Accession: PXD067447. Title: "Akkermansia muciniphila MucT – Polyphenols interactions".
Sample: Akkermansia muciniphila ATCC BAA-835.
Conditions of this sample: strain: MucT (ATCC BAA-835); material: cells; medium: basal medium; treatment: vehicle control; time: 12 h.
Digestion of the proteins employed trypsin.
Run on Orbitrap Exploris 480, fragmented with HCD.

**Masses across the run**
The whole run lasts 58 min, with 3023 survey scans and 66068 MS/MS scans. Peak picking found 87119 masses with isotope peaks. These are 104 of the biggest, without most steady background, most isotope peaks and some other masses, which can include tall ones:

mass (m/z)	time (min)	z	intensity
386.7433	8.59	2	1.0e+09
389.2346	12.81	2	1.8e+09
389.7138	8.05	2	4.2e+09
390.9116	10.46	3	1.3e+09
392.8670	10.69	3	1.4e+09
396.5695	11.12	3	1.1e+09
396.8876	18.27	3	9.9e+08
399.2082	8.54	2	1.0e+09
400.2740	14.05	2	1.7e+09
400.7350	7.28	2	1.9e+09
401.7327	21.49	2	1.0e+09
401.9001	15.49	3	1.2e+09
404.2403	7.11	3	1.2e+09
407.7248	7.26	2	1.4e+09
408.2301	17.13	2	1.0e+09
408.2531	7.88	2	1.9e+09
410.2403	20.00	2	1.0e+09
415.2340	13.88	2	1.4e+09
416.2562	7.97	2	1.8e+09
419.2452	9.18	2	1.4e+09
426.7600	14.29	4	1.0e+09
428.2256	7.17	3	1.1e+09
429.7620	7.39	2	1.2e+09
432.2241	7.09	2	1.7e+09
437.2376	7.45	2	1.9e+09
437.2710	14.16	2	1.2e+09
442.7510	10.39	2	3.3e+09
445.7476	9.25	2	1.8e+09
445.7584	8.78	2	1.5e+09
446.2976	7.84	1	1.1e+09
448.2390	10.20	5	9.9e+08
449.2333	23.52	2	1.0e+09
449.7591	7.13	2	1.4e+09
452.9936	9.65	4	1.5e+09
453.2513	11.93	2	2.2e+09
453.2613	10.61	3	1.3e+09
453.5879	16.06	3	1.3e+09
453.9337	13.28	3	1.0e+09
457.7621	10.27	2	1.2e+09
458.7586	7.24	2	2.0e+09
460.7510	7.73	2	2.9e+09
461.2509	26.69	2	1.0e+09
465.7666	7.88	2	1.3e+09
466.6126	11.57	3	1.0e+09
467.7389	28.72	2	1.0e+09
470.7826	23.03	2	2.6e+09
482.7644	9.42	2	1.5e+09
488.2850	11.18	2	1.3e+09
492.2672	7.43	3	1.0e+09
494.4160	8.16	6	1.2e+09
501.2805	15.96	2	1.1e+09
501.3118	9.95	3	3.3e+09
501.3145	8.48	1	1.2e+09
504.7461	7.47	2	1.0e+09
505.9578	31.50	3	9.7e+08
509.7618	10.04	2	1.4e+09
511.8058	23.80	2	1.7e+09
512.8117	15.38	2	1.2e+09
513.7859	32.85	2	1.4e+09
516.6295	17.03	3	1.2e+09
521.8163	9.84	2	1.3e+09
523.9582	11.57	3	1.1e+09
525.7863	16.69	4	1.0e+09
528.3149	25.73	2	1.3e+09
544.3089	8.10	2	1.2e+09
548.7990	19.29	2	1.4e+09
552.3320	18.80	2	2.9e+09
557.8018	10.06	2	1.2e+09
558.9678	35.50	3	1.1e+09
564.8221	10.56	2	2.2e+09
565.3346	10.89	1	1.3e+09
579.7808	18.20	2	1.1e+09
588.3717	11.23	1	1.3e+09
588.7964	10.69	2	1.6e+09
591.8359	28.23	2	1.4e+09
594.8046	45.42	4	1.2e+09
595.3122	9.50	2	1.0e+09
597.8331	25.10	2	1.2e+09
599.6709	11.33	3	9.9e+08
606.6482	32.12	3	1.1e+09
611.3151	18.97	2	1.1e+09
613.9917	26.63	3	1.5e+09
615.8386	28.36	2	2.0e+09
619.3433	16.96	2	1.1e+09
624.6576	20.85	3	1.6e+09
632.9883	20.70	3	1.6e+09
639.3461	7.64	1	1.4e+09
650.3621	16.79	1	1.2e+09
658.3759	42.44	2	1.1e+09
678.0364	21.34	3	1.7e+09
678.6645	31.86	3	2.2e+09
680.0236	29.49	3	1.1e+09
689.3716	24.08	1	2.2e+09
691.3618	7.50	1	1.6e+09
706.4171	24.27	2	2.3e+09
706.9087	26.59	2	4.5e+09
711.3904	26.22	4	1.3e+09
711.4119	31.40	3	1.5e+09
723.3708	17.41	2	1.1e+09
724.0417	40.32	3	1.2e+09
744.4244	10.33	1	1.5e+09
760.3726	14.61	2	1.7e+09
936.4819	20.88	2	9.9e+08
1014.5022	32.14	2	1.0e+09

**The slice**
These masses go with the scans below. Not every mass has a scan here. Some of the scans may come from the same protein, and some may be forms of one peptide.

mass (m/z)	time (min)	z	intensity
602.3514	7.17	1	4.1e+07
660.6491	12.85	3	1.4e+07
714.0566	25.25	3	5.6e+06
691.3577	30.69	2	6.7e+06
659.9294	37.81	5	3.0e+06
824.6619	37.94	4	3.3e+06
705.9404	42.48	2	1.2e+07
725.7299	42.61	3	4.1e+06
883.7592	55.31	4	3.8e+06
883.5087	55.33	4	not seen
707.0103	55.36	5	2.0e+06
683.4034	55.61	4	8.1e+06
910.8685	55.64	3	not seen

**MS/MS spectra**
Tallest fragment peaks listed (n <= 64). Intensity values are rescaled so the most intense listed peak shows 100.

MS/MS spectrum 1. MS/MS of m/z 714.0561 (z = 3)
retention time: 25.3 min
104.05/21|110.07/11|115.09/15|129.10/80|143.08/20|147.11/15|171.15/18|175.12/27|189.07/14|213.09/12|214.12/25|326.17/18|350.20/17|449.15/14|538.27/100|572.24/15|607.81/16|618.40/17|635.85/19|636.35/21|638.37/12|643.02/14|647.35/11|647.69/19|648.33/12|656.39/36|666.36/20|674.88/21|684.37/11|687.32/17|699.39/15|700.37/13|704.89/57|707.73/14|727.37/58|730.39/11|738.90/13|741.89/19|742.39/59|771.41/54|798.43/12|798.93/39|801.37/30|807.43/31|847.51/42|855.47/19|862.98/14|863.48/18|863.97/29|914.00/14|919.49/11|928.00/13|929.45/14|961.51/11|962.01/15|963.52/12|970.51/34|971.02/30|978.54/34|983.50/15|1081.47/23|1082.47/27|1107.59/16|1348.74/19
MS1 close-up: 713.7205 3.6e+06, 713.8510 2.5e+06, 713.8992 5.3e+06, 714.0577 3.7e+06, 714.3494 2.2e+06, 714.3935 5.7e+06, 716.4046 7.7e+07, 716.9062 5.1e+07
Candidates:
  AAAAQLHQPLYRYLGGPNAK with an M+1 precursor 99%
Peak labels:
104.05/21 (?)|110.07/11 (Imm-H)|115.09/15 (a2)|129.10/80 (y1-18)|143.08/20 (b2)|147.11/15 (y1)|171.15/18 (?)|175.12/27 (?)|189.07/14 (?)|213.09/12 (?)|214.12/25 (b3)|326.17/18 (?)|350.20/17 (?)|449.15/14 (?)|538.27/100 (?)|572.24/15 (?)|607.81/16 (?)|618.40/17 (?)|635.85/19 (?)|636.35/21 (?)|638.37/12 (?)|643.02/14 (?)|647.35/11 (?)|647.69/19 (?)|648.33/12 (?)|656.39/36 (?)|666.36/20 (y12-17^2)|674.88/21 (y12^2)|684.37/11 (?)|687.32/17 (?)|699.39/15 (?)|700.37/13 (?)|704.89/57 (?)|707.73/14 (parent-18^3)|727.37/58 (?)|730.39/11 (y13-17^2)|738.90/13 (y13^2)|741.89/19 (?)|742.39/59 (b13^2)|771.41/54 (?)|798.43/12 (?)|798.93/39 (b14^2)|801.37/30 (?)|807.43/31 (y14^2)|847.51/42 (?)|855.47/19 (y15-17^2)|862.98/14 (?)|863.48/18 (?)|863.97/29 (y15^2)|914.00/14 (?)|919.49/11 (y16-17^2)|928.00/13 (y16^2)|929.45/14 (?)|961.51/11 (b18^2)|962.01/15 (b18^2+i)|963.52/12 (y17^2)|970.51/34 (?)|971.02/30 (?)|978.54/34 (?)|983.50/15 (?)|1081.47/23 (?)|1082.47/27 (?)|1107.59/16 (?)|1348.74/19 (y12)

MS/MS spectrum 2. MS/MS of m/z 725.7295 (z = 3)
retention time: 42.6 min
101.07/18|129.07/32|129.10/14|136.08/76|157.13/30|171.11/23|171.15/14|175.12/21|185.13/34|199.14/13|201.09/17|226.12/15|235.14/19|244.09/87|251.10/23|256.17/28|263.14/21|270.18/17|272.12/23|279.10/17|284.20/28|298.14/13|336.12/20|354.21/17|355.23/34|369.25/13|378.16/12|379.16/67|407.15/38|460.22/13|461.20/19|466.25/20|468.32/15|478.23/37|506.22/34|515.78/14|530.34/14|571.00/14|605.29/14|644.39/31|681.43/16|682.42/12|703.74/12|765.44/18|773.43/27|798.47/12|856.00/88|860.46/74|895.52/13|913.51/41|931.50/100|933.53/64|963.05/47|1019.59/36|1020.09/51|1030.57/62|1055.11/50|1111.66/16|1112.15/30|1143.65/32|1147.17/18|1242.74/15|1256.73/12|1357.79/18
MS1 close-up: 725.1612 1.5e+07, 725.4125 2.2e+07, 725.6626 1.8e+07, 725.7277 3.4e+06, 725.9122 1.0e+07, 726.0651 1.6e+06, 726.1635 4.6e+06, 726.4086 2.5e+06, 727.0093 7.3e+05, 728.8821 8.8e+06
Candidates:
  AEALMLSESPVIPLYWAKR with an M+1 precursor 65%
Peak labels:
101.07/18 (?)|129.07/32 (?)|129.10/14 (?)|136.08/76 (Imm-Y)|157.13/30 (?)|171.11/23 (?)|171.15/14 (?)|175.12/21 (y1)|185.13/34 (?)|199.14/13 (?)|201.09/17 (b2)|226.12/15 (?)|235.14/19 (?)|244.09/87 (?)|251.10/23 (?)|256.17/28 (?)|263.14/21 (?)|270.18/17 (?)|272.12/23 (b3)|279.10/17 (?)|284.20/28 (?)|298.14/13 (?)|336.12/20 (?)|354.21/17 (?)|355.23/34 (?)|369.25/13 (?)|378.16/12 (?)|379.16/67 (?)|407.15/38 (?)|460.22/13 (?)|461.20/19 (?)|466.25/20 (?)|468.32/15 (?)|478.23/37 (?)|506.22/34 (?)|515.78/14 (?)|530.34/14 (?)|571.00/14 (?)|605.29/14 (?)|644.39/31 (?)|681.43/16 (?)|682.42/12 (?)|703.74/12 (?)|765.44/18 (?)|773.43/27 (y13^2)|798.47/12 (?)|856.00/88 (?)|860.46/74 (?)|895.52/13 (?)|913.51/41 (?)|931.50/100 (?)|933.53/64 (y7)|963.05/47 (?)|1019.59/36 (?)|1020.09/51 (?)|1030.57/62 (?)|1055.11/50 (?)|1111.66/16 (?)|1112.15/30 (?)|1143.65/32 (?)|1147.17/18 (?)|1242.74/15 (y10)|1256.73/12 (?)|1357.79/18 (?)

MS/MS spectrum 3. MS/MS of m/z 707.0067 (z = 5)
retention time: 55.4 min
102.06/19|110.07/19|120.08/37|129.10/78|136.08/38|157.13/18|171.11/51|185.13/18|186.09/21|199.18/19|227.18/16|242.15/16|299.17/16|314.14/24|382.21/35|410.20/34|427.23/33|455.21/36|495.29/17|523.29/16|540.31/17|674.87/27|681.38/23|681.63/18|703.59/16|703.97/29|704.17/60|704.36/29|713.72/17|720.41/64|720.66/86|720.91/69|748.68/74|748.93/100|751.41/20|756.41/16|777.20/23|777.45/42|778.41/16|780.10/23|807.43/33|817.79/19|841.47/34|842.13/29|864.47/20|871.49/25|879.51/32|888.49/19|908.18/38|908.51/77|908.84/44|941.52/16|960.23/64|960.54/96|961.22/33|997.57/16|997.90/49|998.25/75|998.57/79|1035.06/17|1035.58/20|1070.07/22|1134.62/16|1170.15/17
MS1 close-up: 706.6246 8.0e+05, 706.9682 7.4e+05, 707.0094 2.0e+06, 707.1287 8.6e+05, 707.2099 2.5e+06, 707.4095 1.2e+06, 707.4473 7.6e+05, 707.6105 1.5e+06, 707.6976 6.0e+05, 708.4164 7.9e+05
Candidates:
  LGANAILGVSLALAKAAAAQLHQPLYRYLGGPNAK 90%
Peak labels:
102.06/19 (?)|110.07/19 (Imm-H)|120.08/37 (?)|129.10/78 (y1-18)|136.08/38 (Imm-Y)|157.13/18 (?)|171.11/51 (b2)|185.13/18 (?)|186.09/21 (?)|199.18/19 (?)|227.18/16 (?)|242.15/16 (b3)|299.17/16 (int(NAI))|314.14/24 (int(GANA))|382.21/35 (?)|410.20/34 (b5-17)|427.23/33 (b5)|455.21/36 (?)|495.29/17 (?)|523.29/16 (b6-17)|540.31/17 (b6)|674.87/27 (y12^2)|681.38/23 (?)|681.63/18 (?)|703.59/16 (parent-17^5)|703.97/29 (?)|704.17/60 (?)|704.36/29 (?)|713.72/17 (y20^3)|720.41/64 (?)|720.66/86 (?)|720.91/69 (?)|748.68/74 (?)|748.93/100 (?)|751.41/20 (?)|756.41/16 (y21^3)|777.20/23 (?)|777.45/42 (?)|778.41/16 (?)|780.10/23 (y22^3)|807.43/33 (y14^2)|817.79/19 (y23^3)|841.47/34 (y24^3)|842.13/29 (?)|864.47/20 (?)|871.49/25 (?)|879.51/32 (?)|888.49/19 (?)|908.18/38 (y26^3)|908.51/77 (y26^3+i)|908.84/44 (?)|941.52/16 (?)|960.23/64 (?)|960.54/96 (?)|961.22/33 (?)|997.57/16 (?)|997.90/49 (y29^3)|998.25/75 (?)|998.57/79 (?)|1035.06/17 (?)|1035.58/20 (y30^3)|1070.07/22 (y20^2)|1134.62/16 (?)|1170.15/17 (?)

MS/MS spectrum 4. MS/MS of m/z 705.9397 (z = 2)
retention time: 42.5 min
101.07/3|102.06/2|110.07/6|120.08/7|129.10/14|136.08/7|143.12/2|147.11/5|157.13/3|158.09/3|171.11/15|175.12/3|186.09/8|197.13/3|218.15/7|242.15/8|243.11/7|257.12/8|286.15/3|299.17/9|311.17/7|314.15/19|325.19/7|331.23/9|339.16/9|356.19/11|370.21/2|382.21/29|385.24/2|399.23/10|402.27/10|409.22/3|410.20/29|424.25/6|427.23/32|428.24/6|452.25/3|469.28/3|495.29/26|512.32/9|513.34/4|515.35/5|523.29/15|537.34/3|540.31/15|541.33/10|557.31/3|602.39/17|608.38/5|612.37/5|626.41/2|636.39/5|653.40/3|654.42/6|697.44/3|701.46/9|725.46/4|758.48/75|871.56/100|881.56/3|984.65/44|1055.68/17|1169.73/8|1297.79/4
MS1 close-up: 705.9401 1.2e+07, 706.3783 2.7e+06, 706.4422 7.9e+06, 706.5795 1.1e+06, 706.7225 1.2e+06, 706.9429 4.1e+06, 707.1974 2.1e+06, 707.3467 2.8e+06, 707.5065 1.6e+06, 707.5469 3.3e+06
Compared with scan 3, the neutral mass is about 2120.13 Da lighter. Recurring here: scan 3's b2, b3, b5 and b6.
Candidates:
  LGANAILGVSLALAK 99%
Peak labels:
101.07/3 (?)|102.06/2 (?)|110.07/6 (?)|120.08/7 (?)|129.10/14 (y1-18)|136.08/7 (?)|143.12/2 (a2)|147.11/5 (y1)|157.13/3 (?)|158.09/3 (int(AN-28))|171.11/15 (b2)|175.12/3 (?)|186.09/8 (int(AN))|197.13/3 (?)|218.15/7 (y2)|242.15/8 (b3)|243.11/7 (int(GAN))|257.12/8 (int(ANA))|286.15/3 (?)|299.17/9 (int(NAI))|311.17/7 (?)|314.15/19 (int(GANA))|325.19/7 (?)|331.23/9 (y3)|339.16/9 (b4-17)|356.19/11 (b4)|370.21/2 (int(ANAI))|382.21/29 (?)|385.24/2 (y4-17)|399.23/10 (a5)|402.27/10 (y4)|409.22/3 (b5-18)|410.20/29 (b5-17)|424.25/6 (?)|427.23/32 (b5)|428.24/6 (?)|452.25/3 (?)|469.28/3 (?)|495.29/26 (?)|512.32/9 (a6)|513.34/4 (?)|515.35/5 (y5)|523.29/15 (b6-17)|537.34/3 (?)|540.31/15 (b6)|541.33/10 (?)|557.31/3 (?)|602.39/17 (y6)|608.38/5 (?)|612.37/5 (y13-17^2)|626.41/2 (?)|636.39/5 (?)|653.40/3 (b7)|654.42/6 (?)|697.44/3 (?)|701.46/9 (y7)|725.46/4 (?)|758.48/75 (y8)|871.56/100 (y9)|881.56/3 (?)|984.65/44 (y10)|1055.68/17 (y11)|1169.73/8 (y12)|1297.79/4 (y14)

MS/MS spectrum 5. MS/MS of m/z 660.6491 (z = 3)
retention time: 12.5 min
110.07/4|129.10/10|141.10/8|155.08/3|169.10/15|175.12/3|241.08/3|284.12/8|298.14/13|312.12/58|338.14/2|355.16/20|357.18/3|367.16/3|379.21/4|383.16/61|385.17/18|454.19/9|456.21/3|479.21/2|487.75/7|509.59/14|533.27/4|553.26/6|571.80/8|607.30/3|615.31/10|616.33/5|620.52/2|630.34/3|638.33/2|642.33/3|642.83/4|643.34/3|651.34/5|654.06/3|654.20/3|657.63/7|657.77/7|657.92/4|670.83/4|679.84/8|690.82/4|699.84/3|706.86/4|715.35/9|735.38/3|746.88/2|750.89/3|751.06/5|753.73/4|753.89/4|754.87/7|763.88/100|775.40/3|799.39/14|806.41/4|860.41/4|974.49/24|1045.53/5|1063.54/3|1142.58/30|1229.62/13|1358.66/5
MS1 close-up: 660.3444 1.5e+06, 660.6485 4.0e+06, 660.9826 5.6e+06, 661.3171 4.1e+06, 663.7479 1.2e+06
Candidates: unidentified

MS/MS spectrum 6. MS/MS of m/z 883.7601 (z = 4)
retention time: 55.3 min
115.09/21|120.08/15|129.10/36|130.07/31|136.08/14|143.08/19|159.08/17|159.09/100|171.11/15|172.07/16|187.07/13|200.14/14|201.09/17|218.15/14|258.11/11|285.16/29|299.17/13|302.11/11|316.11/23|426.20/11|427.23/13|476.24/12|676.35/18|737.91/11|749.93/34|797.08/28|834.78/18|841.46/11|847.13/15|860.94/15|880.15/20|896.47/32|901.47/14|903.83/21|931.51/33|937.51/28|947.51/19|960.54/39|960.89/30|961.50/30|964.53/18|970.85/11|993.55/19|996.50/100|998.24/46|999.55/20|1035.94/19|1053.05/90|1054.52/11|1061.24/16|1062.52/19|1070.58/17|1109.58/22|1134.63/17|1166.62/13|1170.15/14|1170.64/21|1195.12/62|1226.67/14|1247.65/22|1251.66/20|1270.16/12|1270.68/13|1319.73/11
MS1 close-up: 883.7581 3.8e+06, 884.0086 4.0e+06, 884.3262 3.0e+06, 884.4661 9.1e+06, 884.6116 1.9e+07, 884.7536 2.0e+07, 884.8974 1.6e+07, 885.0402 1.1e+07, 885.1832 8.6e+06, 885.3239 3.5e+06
Candidates:
  LGANAILGVSLALAKAAAAQLHQPLYRYLGGPN[Deamidated]AK 45%
  LGANAILGVSLALAKAAAAQ[Deamidated]LHQPLYRYLGGPNAK 20%
  LGANAILGVSLALAKAAAAQLHQ[Deamidated]PLYRYLGGPNAK 15%
Localization is not certain.
Peak labels for the first candidate:
115.09/21 (?)|120.08/15 (?)|129.10/36 (y1-18)|130.07/31 (?)|136.08/14 (Imm-Y)|143.08/19 (?)|159.08/17 (?)|159.09/100 (?)|171.11/15 (b2)|172.07/16 (?)|187.07/13 (?)|200.14/14 (y2-18)|201.09/17 (?)|218.15/14 (y2)|258.11/11 (?)|285.16/29 (?)|299.17/13 (?)|302.11/11 (?)|316.11/23 (?)|426.20/11 (?)|427.23/13 (b5)|476.24/12 (?)|676.35/18 (?)|737.91/11 (?)|749.93/34 (?)|797.08/28 (?)|834.78/18 (?)|841.46/11 (?)|847.13/15 (?)|860.94/15 (?)|880.15/20 (?)|896.47/32 (?)|901.47/14 (?)|903.83/21 (?)|931.51/33 (?)|937.51/28 (?)|947.51/19 (?)|960.54/39 (y28^3)|960.89/30 (?)|961.50/30 (?)|964.53/18 (?)|970.85/11 (?)|993.55/19 (?)|996.50/100 (?)|998.24/46 (y29^3)|999.55/20 (y18^2)|1035.94/19 (y30^3)|1053.05/90 (?)|1054.52/11 (?)|1061.24/16 (?)|1062.52/19 (?)|1070.58/17 (y20^2)|1109.58/22 (?)|1134.63/17 (y21^2)|1166.62/13 (?)|1170.15/14 (y22^2)|1170.64/21 (?)|1195.12/62 (?)|1226.67/14 (y23^2)|1247.65/22 (?)|1251.66/20 (?)|1270.16/12 (?)|1270.68/13 (?)|1319.73/11 (?)

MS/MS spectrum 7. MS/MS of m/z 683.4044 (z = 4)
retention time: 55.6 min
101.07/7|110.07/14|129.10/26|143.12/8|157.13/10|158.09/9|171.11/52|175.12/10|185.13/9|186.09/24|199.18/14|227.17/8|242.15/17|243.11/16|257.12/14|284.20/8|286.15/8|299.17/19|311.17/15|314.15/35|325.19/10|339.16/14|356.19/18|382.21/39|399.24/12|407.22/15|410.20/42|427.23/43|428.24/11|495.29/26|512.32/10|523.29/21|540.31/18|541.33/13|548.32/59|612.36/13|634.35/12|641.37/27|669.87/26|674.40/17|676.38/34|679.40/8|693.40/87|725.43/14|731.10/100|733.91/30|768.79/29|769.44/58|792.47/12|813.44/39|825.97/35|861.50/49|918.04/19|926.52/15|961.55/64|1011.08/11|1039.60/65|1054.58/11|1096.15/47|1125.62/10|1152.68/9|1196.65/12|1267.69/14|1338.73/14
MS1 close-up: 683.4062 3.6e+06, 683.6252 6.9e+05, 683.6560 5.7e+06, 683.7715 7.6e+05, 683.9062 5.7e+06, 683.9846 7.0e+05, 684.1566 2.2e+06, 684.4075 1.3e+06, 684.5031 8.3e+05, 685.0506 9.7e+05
Relative to scan 3, the neutral mass is about 800.41 Da lighter. The peaks in common include scan 3's b2, b3, b5 and b6. Moved by the same mass, divided by the ion's charge: that scan's y14^2 to 407.22 (y6^2 here), y20^2 to 669.87 (y12^2 here), y26^3 to 641.37 (y18^3 here), y29^3 to 731.10 (y21^3 here), y30^3 to 768.79 (y22^3 here).
Candidates:
  LGANAILGVSLALAKAAAAQLHQPLYR 99%
Peak labels:
101.07/7 (Imm-Q)|110.07/14 (Imm-H)|129.10/26 (?)|143.12/8 (a2)|157.13/10 (int(AI-28))|158.09/9 (y1-17)|171.11/52 (b2)|175.12/10 (y1)|185.13/9 (int(AI))|186.09/24 (int(AN))|199.18/14 (int(IL-28))|227.17/8 (int(IL))|242.15/17 (b3)|243.11/16 (int(GAN))|257.12/14 (int(ANA))|284.20/8 (int(ILG))|286.15/8 (?)|299.17/19 (int(NAI))|311.17/15 (?)|314.15/35 (int(GANA))|325.19/10 (?)|339.16/14 (?)|356.19/18 (b4)|382.21/39 (?)|399.24/12 (a5)|407.22/15 (y6^2)|410.20/42 (b5-17)|427.23/43 (b5)|428.24/11 (?)|495.29/26 (?)|512.32/10 (a6)|523.29/21 (b6-17)|540.31/18 (b6)|541.33/13 (?)|548.32/59 (y4)|612.36/13 (y17^3)|634.35/12 (y11^2)|641.37/27 (y18^3)|669.87/26 (y12^2)|674.40/17 (y19^3)|676.38/34 (y5)|679.40/8 (?)|693.40/87 (y20^3)|725.43/14 (?)|731.10/100 (y21^3)|733.91/30 (y13^2)|768.79/29 (y22^3)|769.44/58 (y14^2)|792.47/12 (y23^3)|813.44/39 (y6)|825.97/35 (y15^2)|861.50/49 (y16^2)|918.04/19 (y17^2)|926.52/15 (y7)|961.55/64 (y18^2)|1011.08/11 (y19^2)|1039.60/65 (y20^2)|1054.58/11 (y8)|1096.15/47 (y21^2)|1125.62/10 (y9)|1152.68/9 (y22^2)|1196.65/12 (y10)|1267.69/14 (y11)|1338.73/14 (y12)

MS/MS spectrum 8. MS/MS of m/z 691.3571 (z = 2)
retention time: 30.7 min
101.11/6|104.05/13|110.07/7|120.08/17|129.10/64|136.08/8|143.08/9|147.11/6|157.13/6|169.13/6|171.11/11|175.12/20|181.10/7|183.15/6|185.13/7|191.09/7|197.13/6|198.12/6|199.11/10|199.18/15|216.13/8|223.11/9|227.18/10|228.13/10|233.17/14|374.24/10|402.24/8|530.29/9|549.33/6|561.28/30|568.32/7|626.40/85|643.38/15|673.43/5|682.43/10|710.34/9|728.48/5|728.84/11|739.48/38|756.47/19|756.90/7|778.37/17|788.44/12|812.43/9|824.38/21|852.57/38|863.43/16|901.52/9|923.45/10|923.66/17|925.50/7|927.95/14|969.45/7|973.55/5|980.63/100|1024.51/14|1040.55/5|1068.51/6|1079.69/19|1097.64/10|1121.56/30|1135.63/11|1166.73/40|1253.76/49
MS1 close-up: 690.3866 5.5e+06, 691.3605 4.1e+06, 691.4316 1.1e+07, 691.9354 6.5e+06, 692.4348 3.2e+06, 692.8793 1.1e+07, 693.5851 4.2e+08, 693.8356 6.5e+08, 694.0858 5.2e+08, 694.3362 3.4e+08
Candidates:
  FLPTVNGFTETR 99%
Peak labels:
101.11/6 (?)|104.05/13 (?)|110.07/7 (?)|120.08/17 (Imm-F)|129.10/64 (?)|136.08/8 (?)|143.08/9 (?)|147.11/6 (?)|157.13/6 (?)|169.13/6 (?)|171.11/11 (?)|175.12/20 (y1)|181.10/7 (?)|183.15/6 (?)|185.13/7 (?)|191.09/7 (?)|197.13/6 (?)|198.12/6 (?)|199.11/10 (?)|199.18/15 (?)|216.13/8 (?)|223.11/9 (?)|227.18/10 (?)|228.13/10 (?)|233.17/14 (a2)|374.24/10 (?)|402.24/8 (?)|530.29/9 (?)|549.33/6 (?)|561.28/30 (y10^2)|568.32/7 (?)|626.40/85 (?)|643.38/15 (?)|673.43/5 (?)|682.43/10 (?)|710.34/9 (y6)|728.48/5 (?)|728.84/11 (?)|739.48/38 (?)|756.47/19 (?)|756.90/7 (?)|778.37/17 (?)|788.44/12 (?)|812.43/9 (?)|824.38/21 (?)|852.57/38 (?)|863.43/16 (?)|901.52/9 (?)|923.45/10 (y8)|923.66/17 (?)|925.50/7 (?)|927.95/14 (?)|969.45/7 (?)|973.55/5 (?)|980.63/100 (?)|1024.51/14 (y9)|1040.55/5 (?)|1068.51/6 (?)|1079.69/19 (?)|1097.64/10 (?)|1121.56/30 (y10)|1135.63/11 (?)|1166.73/40 (?)|1253.76/49 (?)
Likely co-fragmented peptide: KSSVGALLPGIAIR, charge 2, m/z 691.43; its peaks: 216.13: b2; 530.29: b6; 626.40: y6; 643.38: b7; 739.48: y7; 756.47: b8; 852.57: y8; 980.63: y10; 1079.69: y11; 1166.73: y12; 1253.76: y13

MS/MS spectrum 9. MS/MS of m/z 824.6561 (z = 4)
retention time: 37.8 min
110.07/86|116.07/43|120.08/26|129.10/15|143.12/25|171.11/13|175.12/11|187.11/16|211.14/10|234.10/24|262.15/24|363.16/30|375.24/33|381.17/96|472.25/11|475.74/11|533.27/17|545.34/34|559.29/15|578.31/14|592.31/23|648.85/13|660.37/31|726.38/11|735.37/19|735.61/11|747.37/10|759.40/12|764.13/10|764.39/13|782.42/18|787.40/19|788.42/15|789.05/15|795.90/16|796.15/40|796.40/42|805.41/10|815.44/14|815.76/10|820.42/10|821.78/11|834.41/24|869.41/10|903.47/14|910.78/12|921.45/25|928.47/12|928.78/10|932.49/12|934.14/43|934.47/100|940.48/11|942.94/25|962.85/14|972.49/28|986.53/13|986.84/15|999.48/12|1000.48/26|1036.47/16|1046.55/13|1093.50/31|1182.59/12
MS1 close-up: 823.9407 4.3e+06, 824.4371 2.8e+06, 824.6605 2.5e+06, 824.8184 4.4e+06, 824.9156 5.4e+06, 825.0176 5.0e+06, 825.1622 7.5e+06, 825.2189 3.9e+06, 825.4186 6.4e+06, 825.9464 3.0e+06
Candidates:
  GWHPLLLDNHLFEDISLDDAREHGKEAAP 90%
Peak labels:
110.07/86 (Imm-H)|116.07/43 (y1)|120.08/26 (Imm-F)|129.10/15 (?)|143.12/25 (?)|171.11/13 (?)|175.12/11 (?)|187.11/16 (y2)|211.14/10 (?)|234.10/24 (?)|262.15/24 (?)|363.16/30 (b3-18)|375.24/33 (?)|381.17/96 (b3)|472.25/11 (?)|475.74/11 (?)|533.27/17 (y10^2)|545.34/34 (?)|559.29/15 (?)|578.31/14 (?)|592.31/23 (b10^2)|648.85/13 (b11^2)|660.37/31 (?)|726.38/11 (?)|735.37/19 (?)|735.61/11 (?)|747.37/10 (?)|759.40/12 (?)|764.13/10 (?)|764.39/13 (?)|782.42/18 (?)|787.40/19 (?)|788.42/15 (?)|789.05/15 (?)|795.90/16 (y15-18^2)|796.15/40 (?)|796.40/42 (y15-17^2)|805.41/10 (?)|815.44/14 (?)|815.76/10 (?)|820.42/10 (?)|821.78/11 (?)|834.41/24 (?)|869.41/10 (?)|903.47/14 (?)|910.78/12 (?)|921.45/25 (?)|928.47/12 (?)|928.78/10 (?)|932.49/12 (b8)|934.14/43 (?)|934.47/100 (?)|940.48/11 (?)|942.94/25 (?)|962.85/14 (?)|972.49/28 (y26^3)|986.53/13 (?)|986.84/15 (?)|999.48/12 (?)|1000.48/26 (y18^2)|1036.47/16 (?)|1046.55/13 (b9)|1093.50/31 (?)|1182.59/12 (?)

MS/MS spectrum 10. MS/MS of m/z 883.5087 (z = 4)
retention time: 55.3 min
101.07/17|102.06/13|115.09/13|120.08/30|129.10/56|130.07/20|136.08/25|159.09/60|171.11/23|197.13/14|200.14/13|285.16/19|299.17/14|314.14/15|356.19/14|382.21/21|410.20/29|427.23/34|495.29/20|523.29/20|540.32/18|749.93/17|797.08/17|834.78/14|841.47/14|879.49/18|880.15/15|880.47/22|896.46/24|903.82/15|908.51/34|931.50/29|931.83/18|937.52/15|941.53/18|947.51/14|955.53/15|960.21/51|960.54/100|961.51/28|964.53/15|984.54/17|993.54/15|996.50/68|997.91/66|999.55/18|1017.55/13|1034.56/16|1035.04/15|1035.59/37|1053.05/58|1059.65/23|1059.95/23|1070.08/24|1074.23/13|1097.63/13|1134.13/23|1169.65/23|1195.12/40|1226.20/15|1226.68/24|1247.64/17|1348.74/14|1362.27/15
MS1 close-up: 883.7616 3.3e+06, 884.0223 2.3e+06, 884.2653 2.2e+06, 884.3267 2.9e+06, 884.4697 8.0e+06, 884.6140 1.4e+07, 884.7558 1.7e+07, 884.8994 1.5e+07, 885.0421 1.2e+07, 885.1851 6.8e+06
The same neutral mass as scan 3, in a different charge state and at about the same time. Recurring here: scan 3's b2, b5, b6, y20^2, y24^3, y29^3 and y30^3.
Candidates:
  LGANAILGVSLALAKAAAAQLHQPLYRYLGGPNAK 90%
Peak labels:
101.07/17 (Imm-Q)|102.06/13 (?)|115.09/13 (?)|120.08/30 (?)|129.10/56 (y1-18)|130.07/20 (?)|136.08/25 (Imm-Y)|159.09/60 (?)|171.11/23 (b2)|197.13/14 (?)|200.14/13 (y2-18)|285.16/19 (int(AAAA))|299.17/14 (int(NAI))|314.14/15 (?)|356.19/14 (b4)|382.21/21 (?)|410.20/29 (b5-17)|427.23/34 (b5)|495.29/20 (?)|523.29/20 (b6-17)|540.32/18 (b6)|749.93/17 (?)|797.08/17 (?)|834.78/14 (?)|841.47/14 (y24^3)|879.49/18 (b10-17)|880.15/15 (?)|880.47/22 (?)|896.46/24 (?)|903.82/15 (?)|908.51/34 (?)|931.50/29 (?)|931.83/18 (?)|937.52/15 (?)|941.53/18 (?)|947.51/14 (?)|955.53/15 (?)|960.21/51 (y28^3)|960.54/100 (y28^3+i)|961.51/28 (?)|964.53/15 (?)|984.54/17 (?)|993.54/15 (?)|996.50/68 (?)|997.91/66 (y29^3)|999.55/18 (?)|1017.55/13 (?)|1034.56/16 (y19^2)|1035.04/15 (?)|1035.59/37 (y30^3)|1053.05/58 (?)|1059.65/23 (?)|1059.95/23 (?)|1070.08/24 (y20^2)|1074.23/13 (?)|1097.63/13 (?)|1134.13/23 (y21^2)|1169.65/23 (y22^2)|1195.12/40 (?)|1226.20/15 (y23^2)|1226.68/24 (?)|1247.64/17 (?)|1348.74/14 (y12)|1362.27/15 (?)

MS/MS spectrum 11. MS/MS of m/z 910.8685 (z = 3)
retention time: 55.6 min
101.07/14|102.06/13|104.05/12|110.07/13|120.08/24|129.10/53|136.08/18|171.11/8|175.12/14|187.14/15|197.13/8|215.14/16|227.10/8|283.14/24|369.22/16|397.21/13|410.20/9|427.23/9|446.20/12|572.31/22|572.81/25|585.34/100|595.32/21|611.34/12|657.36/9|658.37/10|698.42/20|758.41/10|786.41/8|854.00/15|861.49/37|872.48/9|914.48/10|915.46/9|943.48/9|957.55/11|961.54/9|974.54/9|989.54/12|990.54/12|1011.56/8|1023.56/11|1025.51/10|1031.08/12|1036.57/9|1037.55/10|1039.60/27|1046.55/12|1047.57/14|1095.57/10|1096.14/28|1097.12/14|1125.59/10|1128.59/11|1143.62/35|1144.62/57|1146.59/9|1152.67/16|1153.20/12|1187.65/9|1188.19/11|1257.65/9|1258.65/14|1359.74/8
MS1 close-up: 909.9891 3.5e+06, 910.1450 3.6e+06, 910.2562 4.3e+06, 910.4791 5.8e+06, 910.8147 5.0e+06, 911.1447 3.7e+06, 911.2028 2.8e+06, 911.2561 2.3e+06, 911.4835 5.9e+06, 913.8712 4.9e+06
The same neutral mass as scan 7, in a different charge state and at about the same time. The peaks in common include that scan's b2, b5, y1, y16^2, y18^2, y20^2, y21^2 and y22^2.
Candidates:
  LGANAILGVSLALAKAAAAQLHQPLYR 90%
Peak labels:
101.07/14 (Imm-Q)|102.06/13 (?)|104.05/12 (?)|110.07/13 (Imm-H)|120.08/24 (?)|129.10/53 (?)|136.08/18 (Imm-Y)|171.11/8 (b2)|175.12/14 (y1)|187.14/15 (?)|197.13/8 (?)|215.14/16 (?)|227.10/8 (?)|283.14/24 (?)|369.22/16 (?)|397.21/13 (?)|410.20/9 (b5-17)|427.23/9 (b5)|446.20/12 (?)|572.31/22 (?)|572.81/25 (?)|585.34/100 (?)|595.32/21 (?)|611.34/12 (?)|657.36/9 (?)|658.37/10 (?)|698.42/20 (?)|758.41/10 (?)|786.41/8 (?)|854.00/15 (?)|861.49/37 (y16^2)|872.48/9 (?)|914.48/10 (?)|915.46/9 (?)|943.48/9 (?)|957.55/11 (?)|961.54/9 (y18^2)|974.54/9 (?)|989.54/12 (?)|990.54/12 (?)|1011.56/8 (?)|1023.56/11 (?)|1025.51/10 (?)|1031.08/12 (y20-17^2)|1036.57/9 (?)|1037.55/10 (y8-17)|1039.60/27 (y20^2)|1046.55/12 (?)|1047.57/14 (?)|1095.57/10 (?)|1096.14/28 (y21^2)|1097.12/14 (?)|1125.59/10 (?)|1128.59/11 (?)|1143.62/35 (?)|1144.62/57 (?)|1146.59/9 (?)|1152.67/16 (y22^2)|1153.20/12 (?)|1187.65/9 (?)|1188.19/11 (y23^2)|1257.65/9 (?)|1258.65/14 (?)|1359.74/8 (?)
Likely co-fragmented peptide: ITPEGIFIEQLETNPGQYIPEALR, charge 3, m/z 910.15; its peaks: 215.14: b2; 585.34: y5; 611.34: b6; 758.41: b7; 989.54: y8; 1128.59: b10; 1143.62: y10; 1257.65: y11

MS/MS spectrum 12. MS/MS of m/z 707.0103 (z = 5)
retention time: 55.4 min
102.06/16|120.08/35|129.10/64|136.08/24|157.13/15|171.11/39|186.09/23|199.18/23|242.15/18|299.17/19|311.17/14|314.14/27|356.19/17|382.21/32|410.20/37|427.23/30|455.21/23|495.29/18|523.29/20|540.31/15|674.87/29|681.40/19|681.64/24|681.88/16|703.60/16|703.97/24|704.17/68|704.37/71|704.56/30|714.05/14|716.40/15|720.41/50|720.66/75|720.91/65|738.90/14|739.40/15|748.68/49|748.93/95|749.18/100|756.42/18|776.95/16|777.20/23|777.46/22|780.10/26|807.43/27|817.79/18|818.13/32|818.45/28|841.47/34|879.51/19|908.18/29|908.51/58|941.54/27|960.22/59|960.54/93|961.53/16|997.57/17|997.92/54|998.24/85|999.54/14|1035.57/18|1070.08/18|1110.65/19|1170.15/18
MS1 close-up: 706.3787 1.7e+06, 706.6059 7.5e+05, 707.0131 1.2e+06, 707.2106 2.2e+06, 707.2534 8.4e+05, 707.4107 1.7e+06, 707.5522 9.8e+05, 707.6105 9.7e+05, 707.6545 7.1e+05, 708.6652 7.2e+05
Same neutral mass as scan 10, at another charge and at about the same time. Recurring here: scan 10's b2, b4, b5, b6, y20^2 and y24^3.
Candidates:
  LGANAILGVSLALAKAAAAQLHQPLYRYLGGPNAK 90%
Peak labels:
102.06/16 (?)|120.08/35 (?)|129.10/64 (y1-18)|136.08/24 (Imm-Y)|157.13/15 (?)|171.11/39 (b2)|186.09/23 (?)|199.18/23 (?)|242.15/18 (b3)|299.17/19 (int(NAI))|311.17/14 (?)|314.14/27 (int(GANA))|356.19/17 (b4)|382.21/32 (?)|410.20/37 (b5-17)|427.23/30 (b5)|455.21/23 (?)|495.29/18 (?)|523.29/20 (b6-17)|540.31/15 (b6)|674.87/29 (y12^2)|681.40/19 (?)|681.64/24 (?)|681.88/16 (?)|703.60/16 (parent-17^5)|703.97/24 (?)|704.17/68 (?)|704.37/71 (?)|704.56/30 (?)|714.05/14 (?)|716.40/15 (?)|720.41/50 (?)|720.66/75 (?)|720.91/65 (?)|738.90/14 (y13^2)|739.40/15 (?)|748.68/49 (?)|748.93/95 (?)|749.18/100 (?)|756.42/18 (y21^3)|776.95/16 (?)|777.20/23 (?)|777.46/22 (?)|780.10/26 (y22^3)|807.43/27 (y14^2)|817.79/18 (y23^3)|818.13/32 (y23^3+i)|818.45/28 (?)|841.47/34 (y24^3)|879.51/19 (?)|908.18/29 (y26^3)|908.51/58 (y26^3+i)|941.54/27 (?)|960.22/59 (?)|960.54/93 (?)|961.53/16 (?)|997.57/17 (?)|997.92/54 (?)|998.24/85 (?)|999.54/14 (?)|1035.57/18 (?)|1070.08/18 (y20^2)|1110.65/19 (?)|1170.15/18 (?)

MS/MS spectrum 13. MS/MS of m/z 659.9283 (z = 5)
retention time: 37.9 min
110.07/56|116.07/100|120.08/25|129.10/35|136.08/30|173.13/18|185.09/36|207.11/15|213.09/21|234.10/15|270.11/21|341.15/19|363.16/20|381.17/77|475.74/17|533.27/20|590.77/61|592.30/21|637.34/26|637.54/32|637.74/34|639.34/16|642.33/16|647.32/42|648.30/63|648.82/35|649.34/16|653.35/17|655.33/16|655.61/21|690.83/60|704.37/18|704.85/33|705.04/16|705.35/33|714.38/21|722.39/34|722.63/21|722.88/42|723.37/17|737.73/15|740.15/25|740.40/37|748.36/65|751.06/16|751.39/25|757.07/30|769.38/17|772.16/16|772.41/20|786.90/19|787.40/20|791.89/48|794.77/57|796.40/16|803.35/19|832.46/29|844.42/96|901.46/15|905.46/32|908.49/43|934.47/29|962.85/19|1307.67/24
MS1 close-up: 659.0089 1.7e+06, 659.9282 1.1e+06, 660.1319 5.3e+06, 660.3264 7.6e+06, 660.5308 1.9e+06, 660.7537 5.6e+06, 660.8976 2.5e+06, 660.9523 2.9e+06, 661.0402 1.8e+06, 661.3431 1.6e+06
Same neutral mass as scan 9, in a different charge state and at about the same time. The peaks in common include scan 9's b3, b10^2 and y1.
Candidates:
  GWHPLLLDNHLFEDISLDDAREHGKEAAP 90%
Peak labels:
110.07/56 (Imm-H)|116.07/100 (y1)|120.08/25 (Imm-F)|129.10/35 (?)|136.08/30 (?)|173.13/18 (?)|185.09/36 (?)|207.11/15 (?)|213.09/21 (?)|234.10/15 (?)|270.11/21 (?)|341.15/19 (?)|363.16/20 (b3-18)|381.17/77 (b3)|475.74/17 (?)|533.27/20 (?)|590.77/61 (?)|592.30/21 (b10^2)|637.34/26 (?)|637.54/32 (?)|637.74/34 (?)|639.34/16 (?)|642.33/16 (?)|647.32/42 (?)|648.30/63 (y12^2)|648.82/35 (?)|649.34/16 (?)|653.35/17 (?)|655.33/16 (?)|655.61/21 (?)|690.83/60 (?)|704.37/18 (?)|704.85/33 (y13^2)|705.04/16 (?)|705.35/33 (y13^2+i)|714.38/21 (?)|722.39/34 (b12^2)|722.63/21 (?)|722.88/42 (?)|723.37/17 (?)|737.73/15 (?)|740.15/25 (?)|740.40/37 (?)|748.36/65 (y14^2)|751.06/16 (?)|751.39/25 (?)|757.07/30 (?)|769.38/17 (?)|772.16/16 (?)|772.41/20 (?)|786.90/19 (b13^2)|787.40/20 (?)|791.89/48 (?)|794.77/57 (?)|796.40/16 (?)|803.35/19 (?)|832.46/29 (?)|844.42/96 (b14^2)|901.46/15 (?)|905.46/32 (?)|908.49/43 (?)|934.47/29 (?)|962.85/19 (?)|1307.67/24 (?)

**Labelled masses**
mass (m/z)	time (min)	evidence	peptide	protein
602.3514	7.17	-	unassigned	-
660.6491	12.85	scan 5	unassigned	-
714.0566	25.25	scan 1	AAAAQLHQPLYRYLGGPNAK with an M+1 precursor	eno
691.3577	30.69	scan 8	FLPTVNGFTETR	4-phytase (B2ULU5)
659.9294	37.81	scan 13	GWHPLLLDNHLFEDISLDDAREHGKEAAP	4-phytase (B2ULU5)
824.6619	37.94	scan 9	GWHPLLLDNHLFEDISLDDAREHGKEAAP	4-phytase (B2ULU5)
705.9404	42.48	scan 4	LGANAILGVSLALAK	eno
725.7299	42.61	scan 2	AEALMLSESPVIPLYWAKR with an M+1 precursor (uncertain)	4-phytase (B2ULU5), if the peptide is right
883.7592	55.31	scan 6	LGANAILGVSLALAKAAAAQLHQPLYRYLGGPN[Deamidated]AK (only a guess)	eno, if the peptide is right
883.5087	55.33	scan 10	LGANAILGVSLALAKAAAAQLHQPLYRYLGGPNAK	eno
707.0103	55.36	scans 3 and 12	LGANAILGVSLALAKAAAAQLHQPLYRYLGGPNAK	eno
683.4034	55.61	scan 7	LGANAILGVSLALAKAAAAQLHQPLYR	eno
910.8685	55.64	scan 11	LGANAILGVSLALAKAAAAQLHQPLYR	eno

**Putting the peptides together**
- Scans 1, 3, 4, 7, 10, 11 and 12: 4 peptides of Enolase (eno, B2UQE2). These scans cover residues 108-142 of its 429 residues. Scan 6 may belong here too.
- Scans 8, 9 and 13: 2 peptides of 4-phytase (Amuc_0145, B2ULU5). These scans cover residues 324-335 and 591-619 of its 619 residues. Scan 2 may belong here too.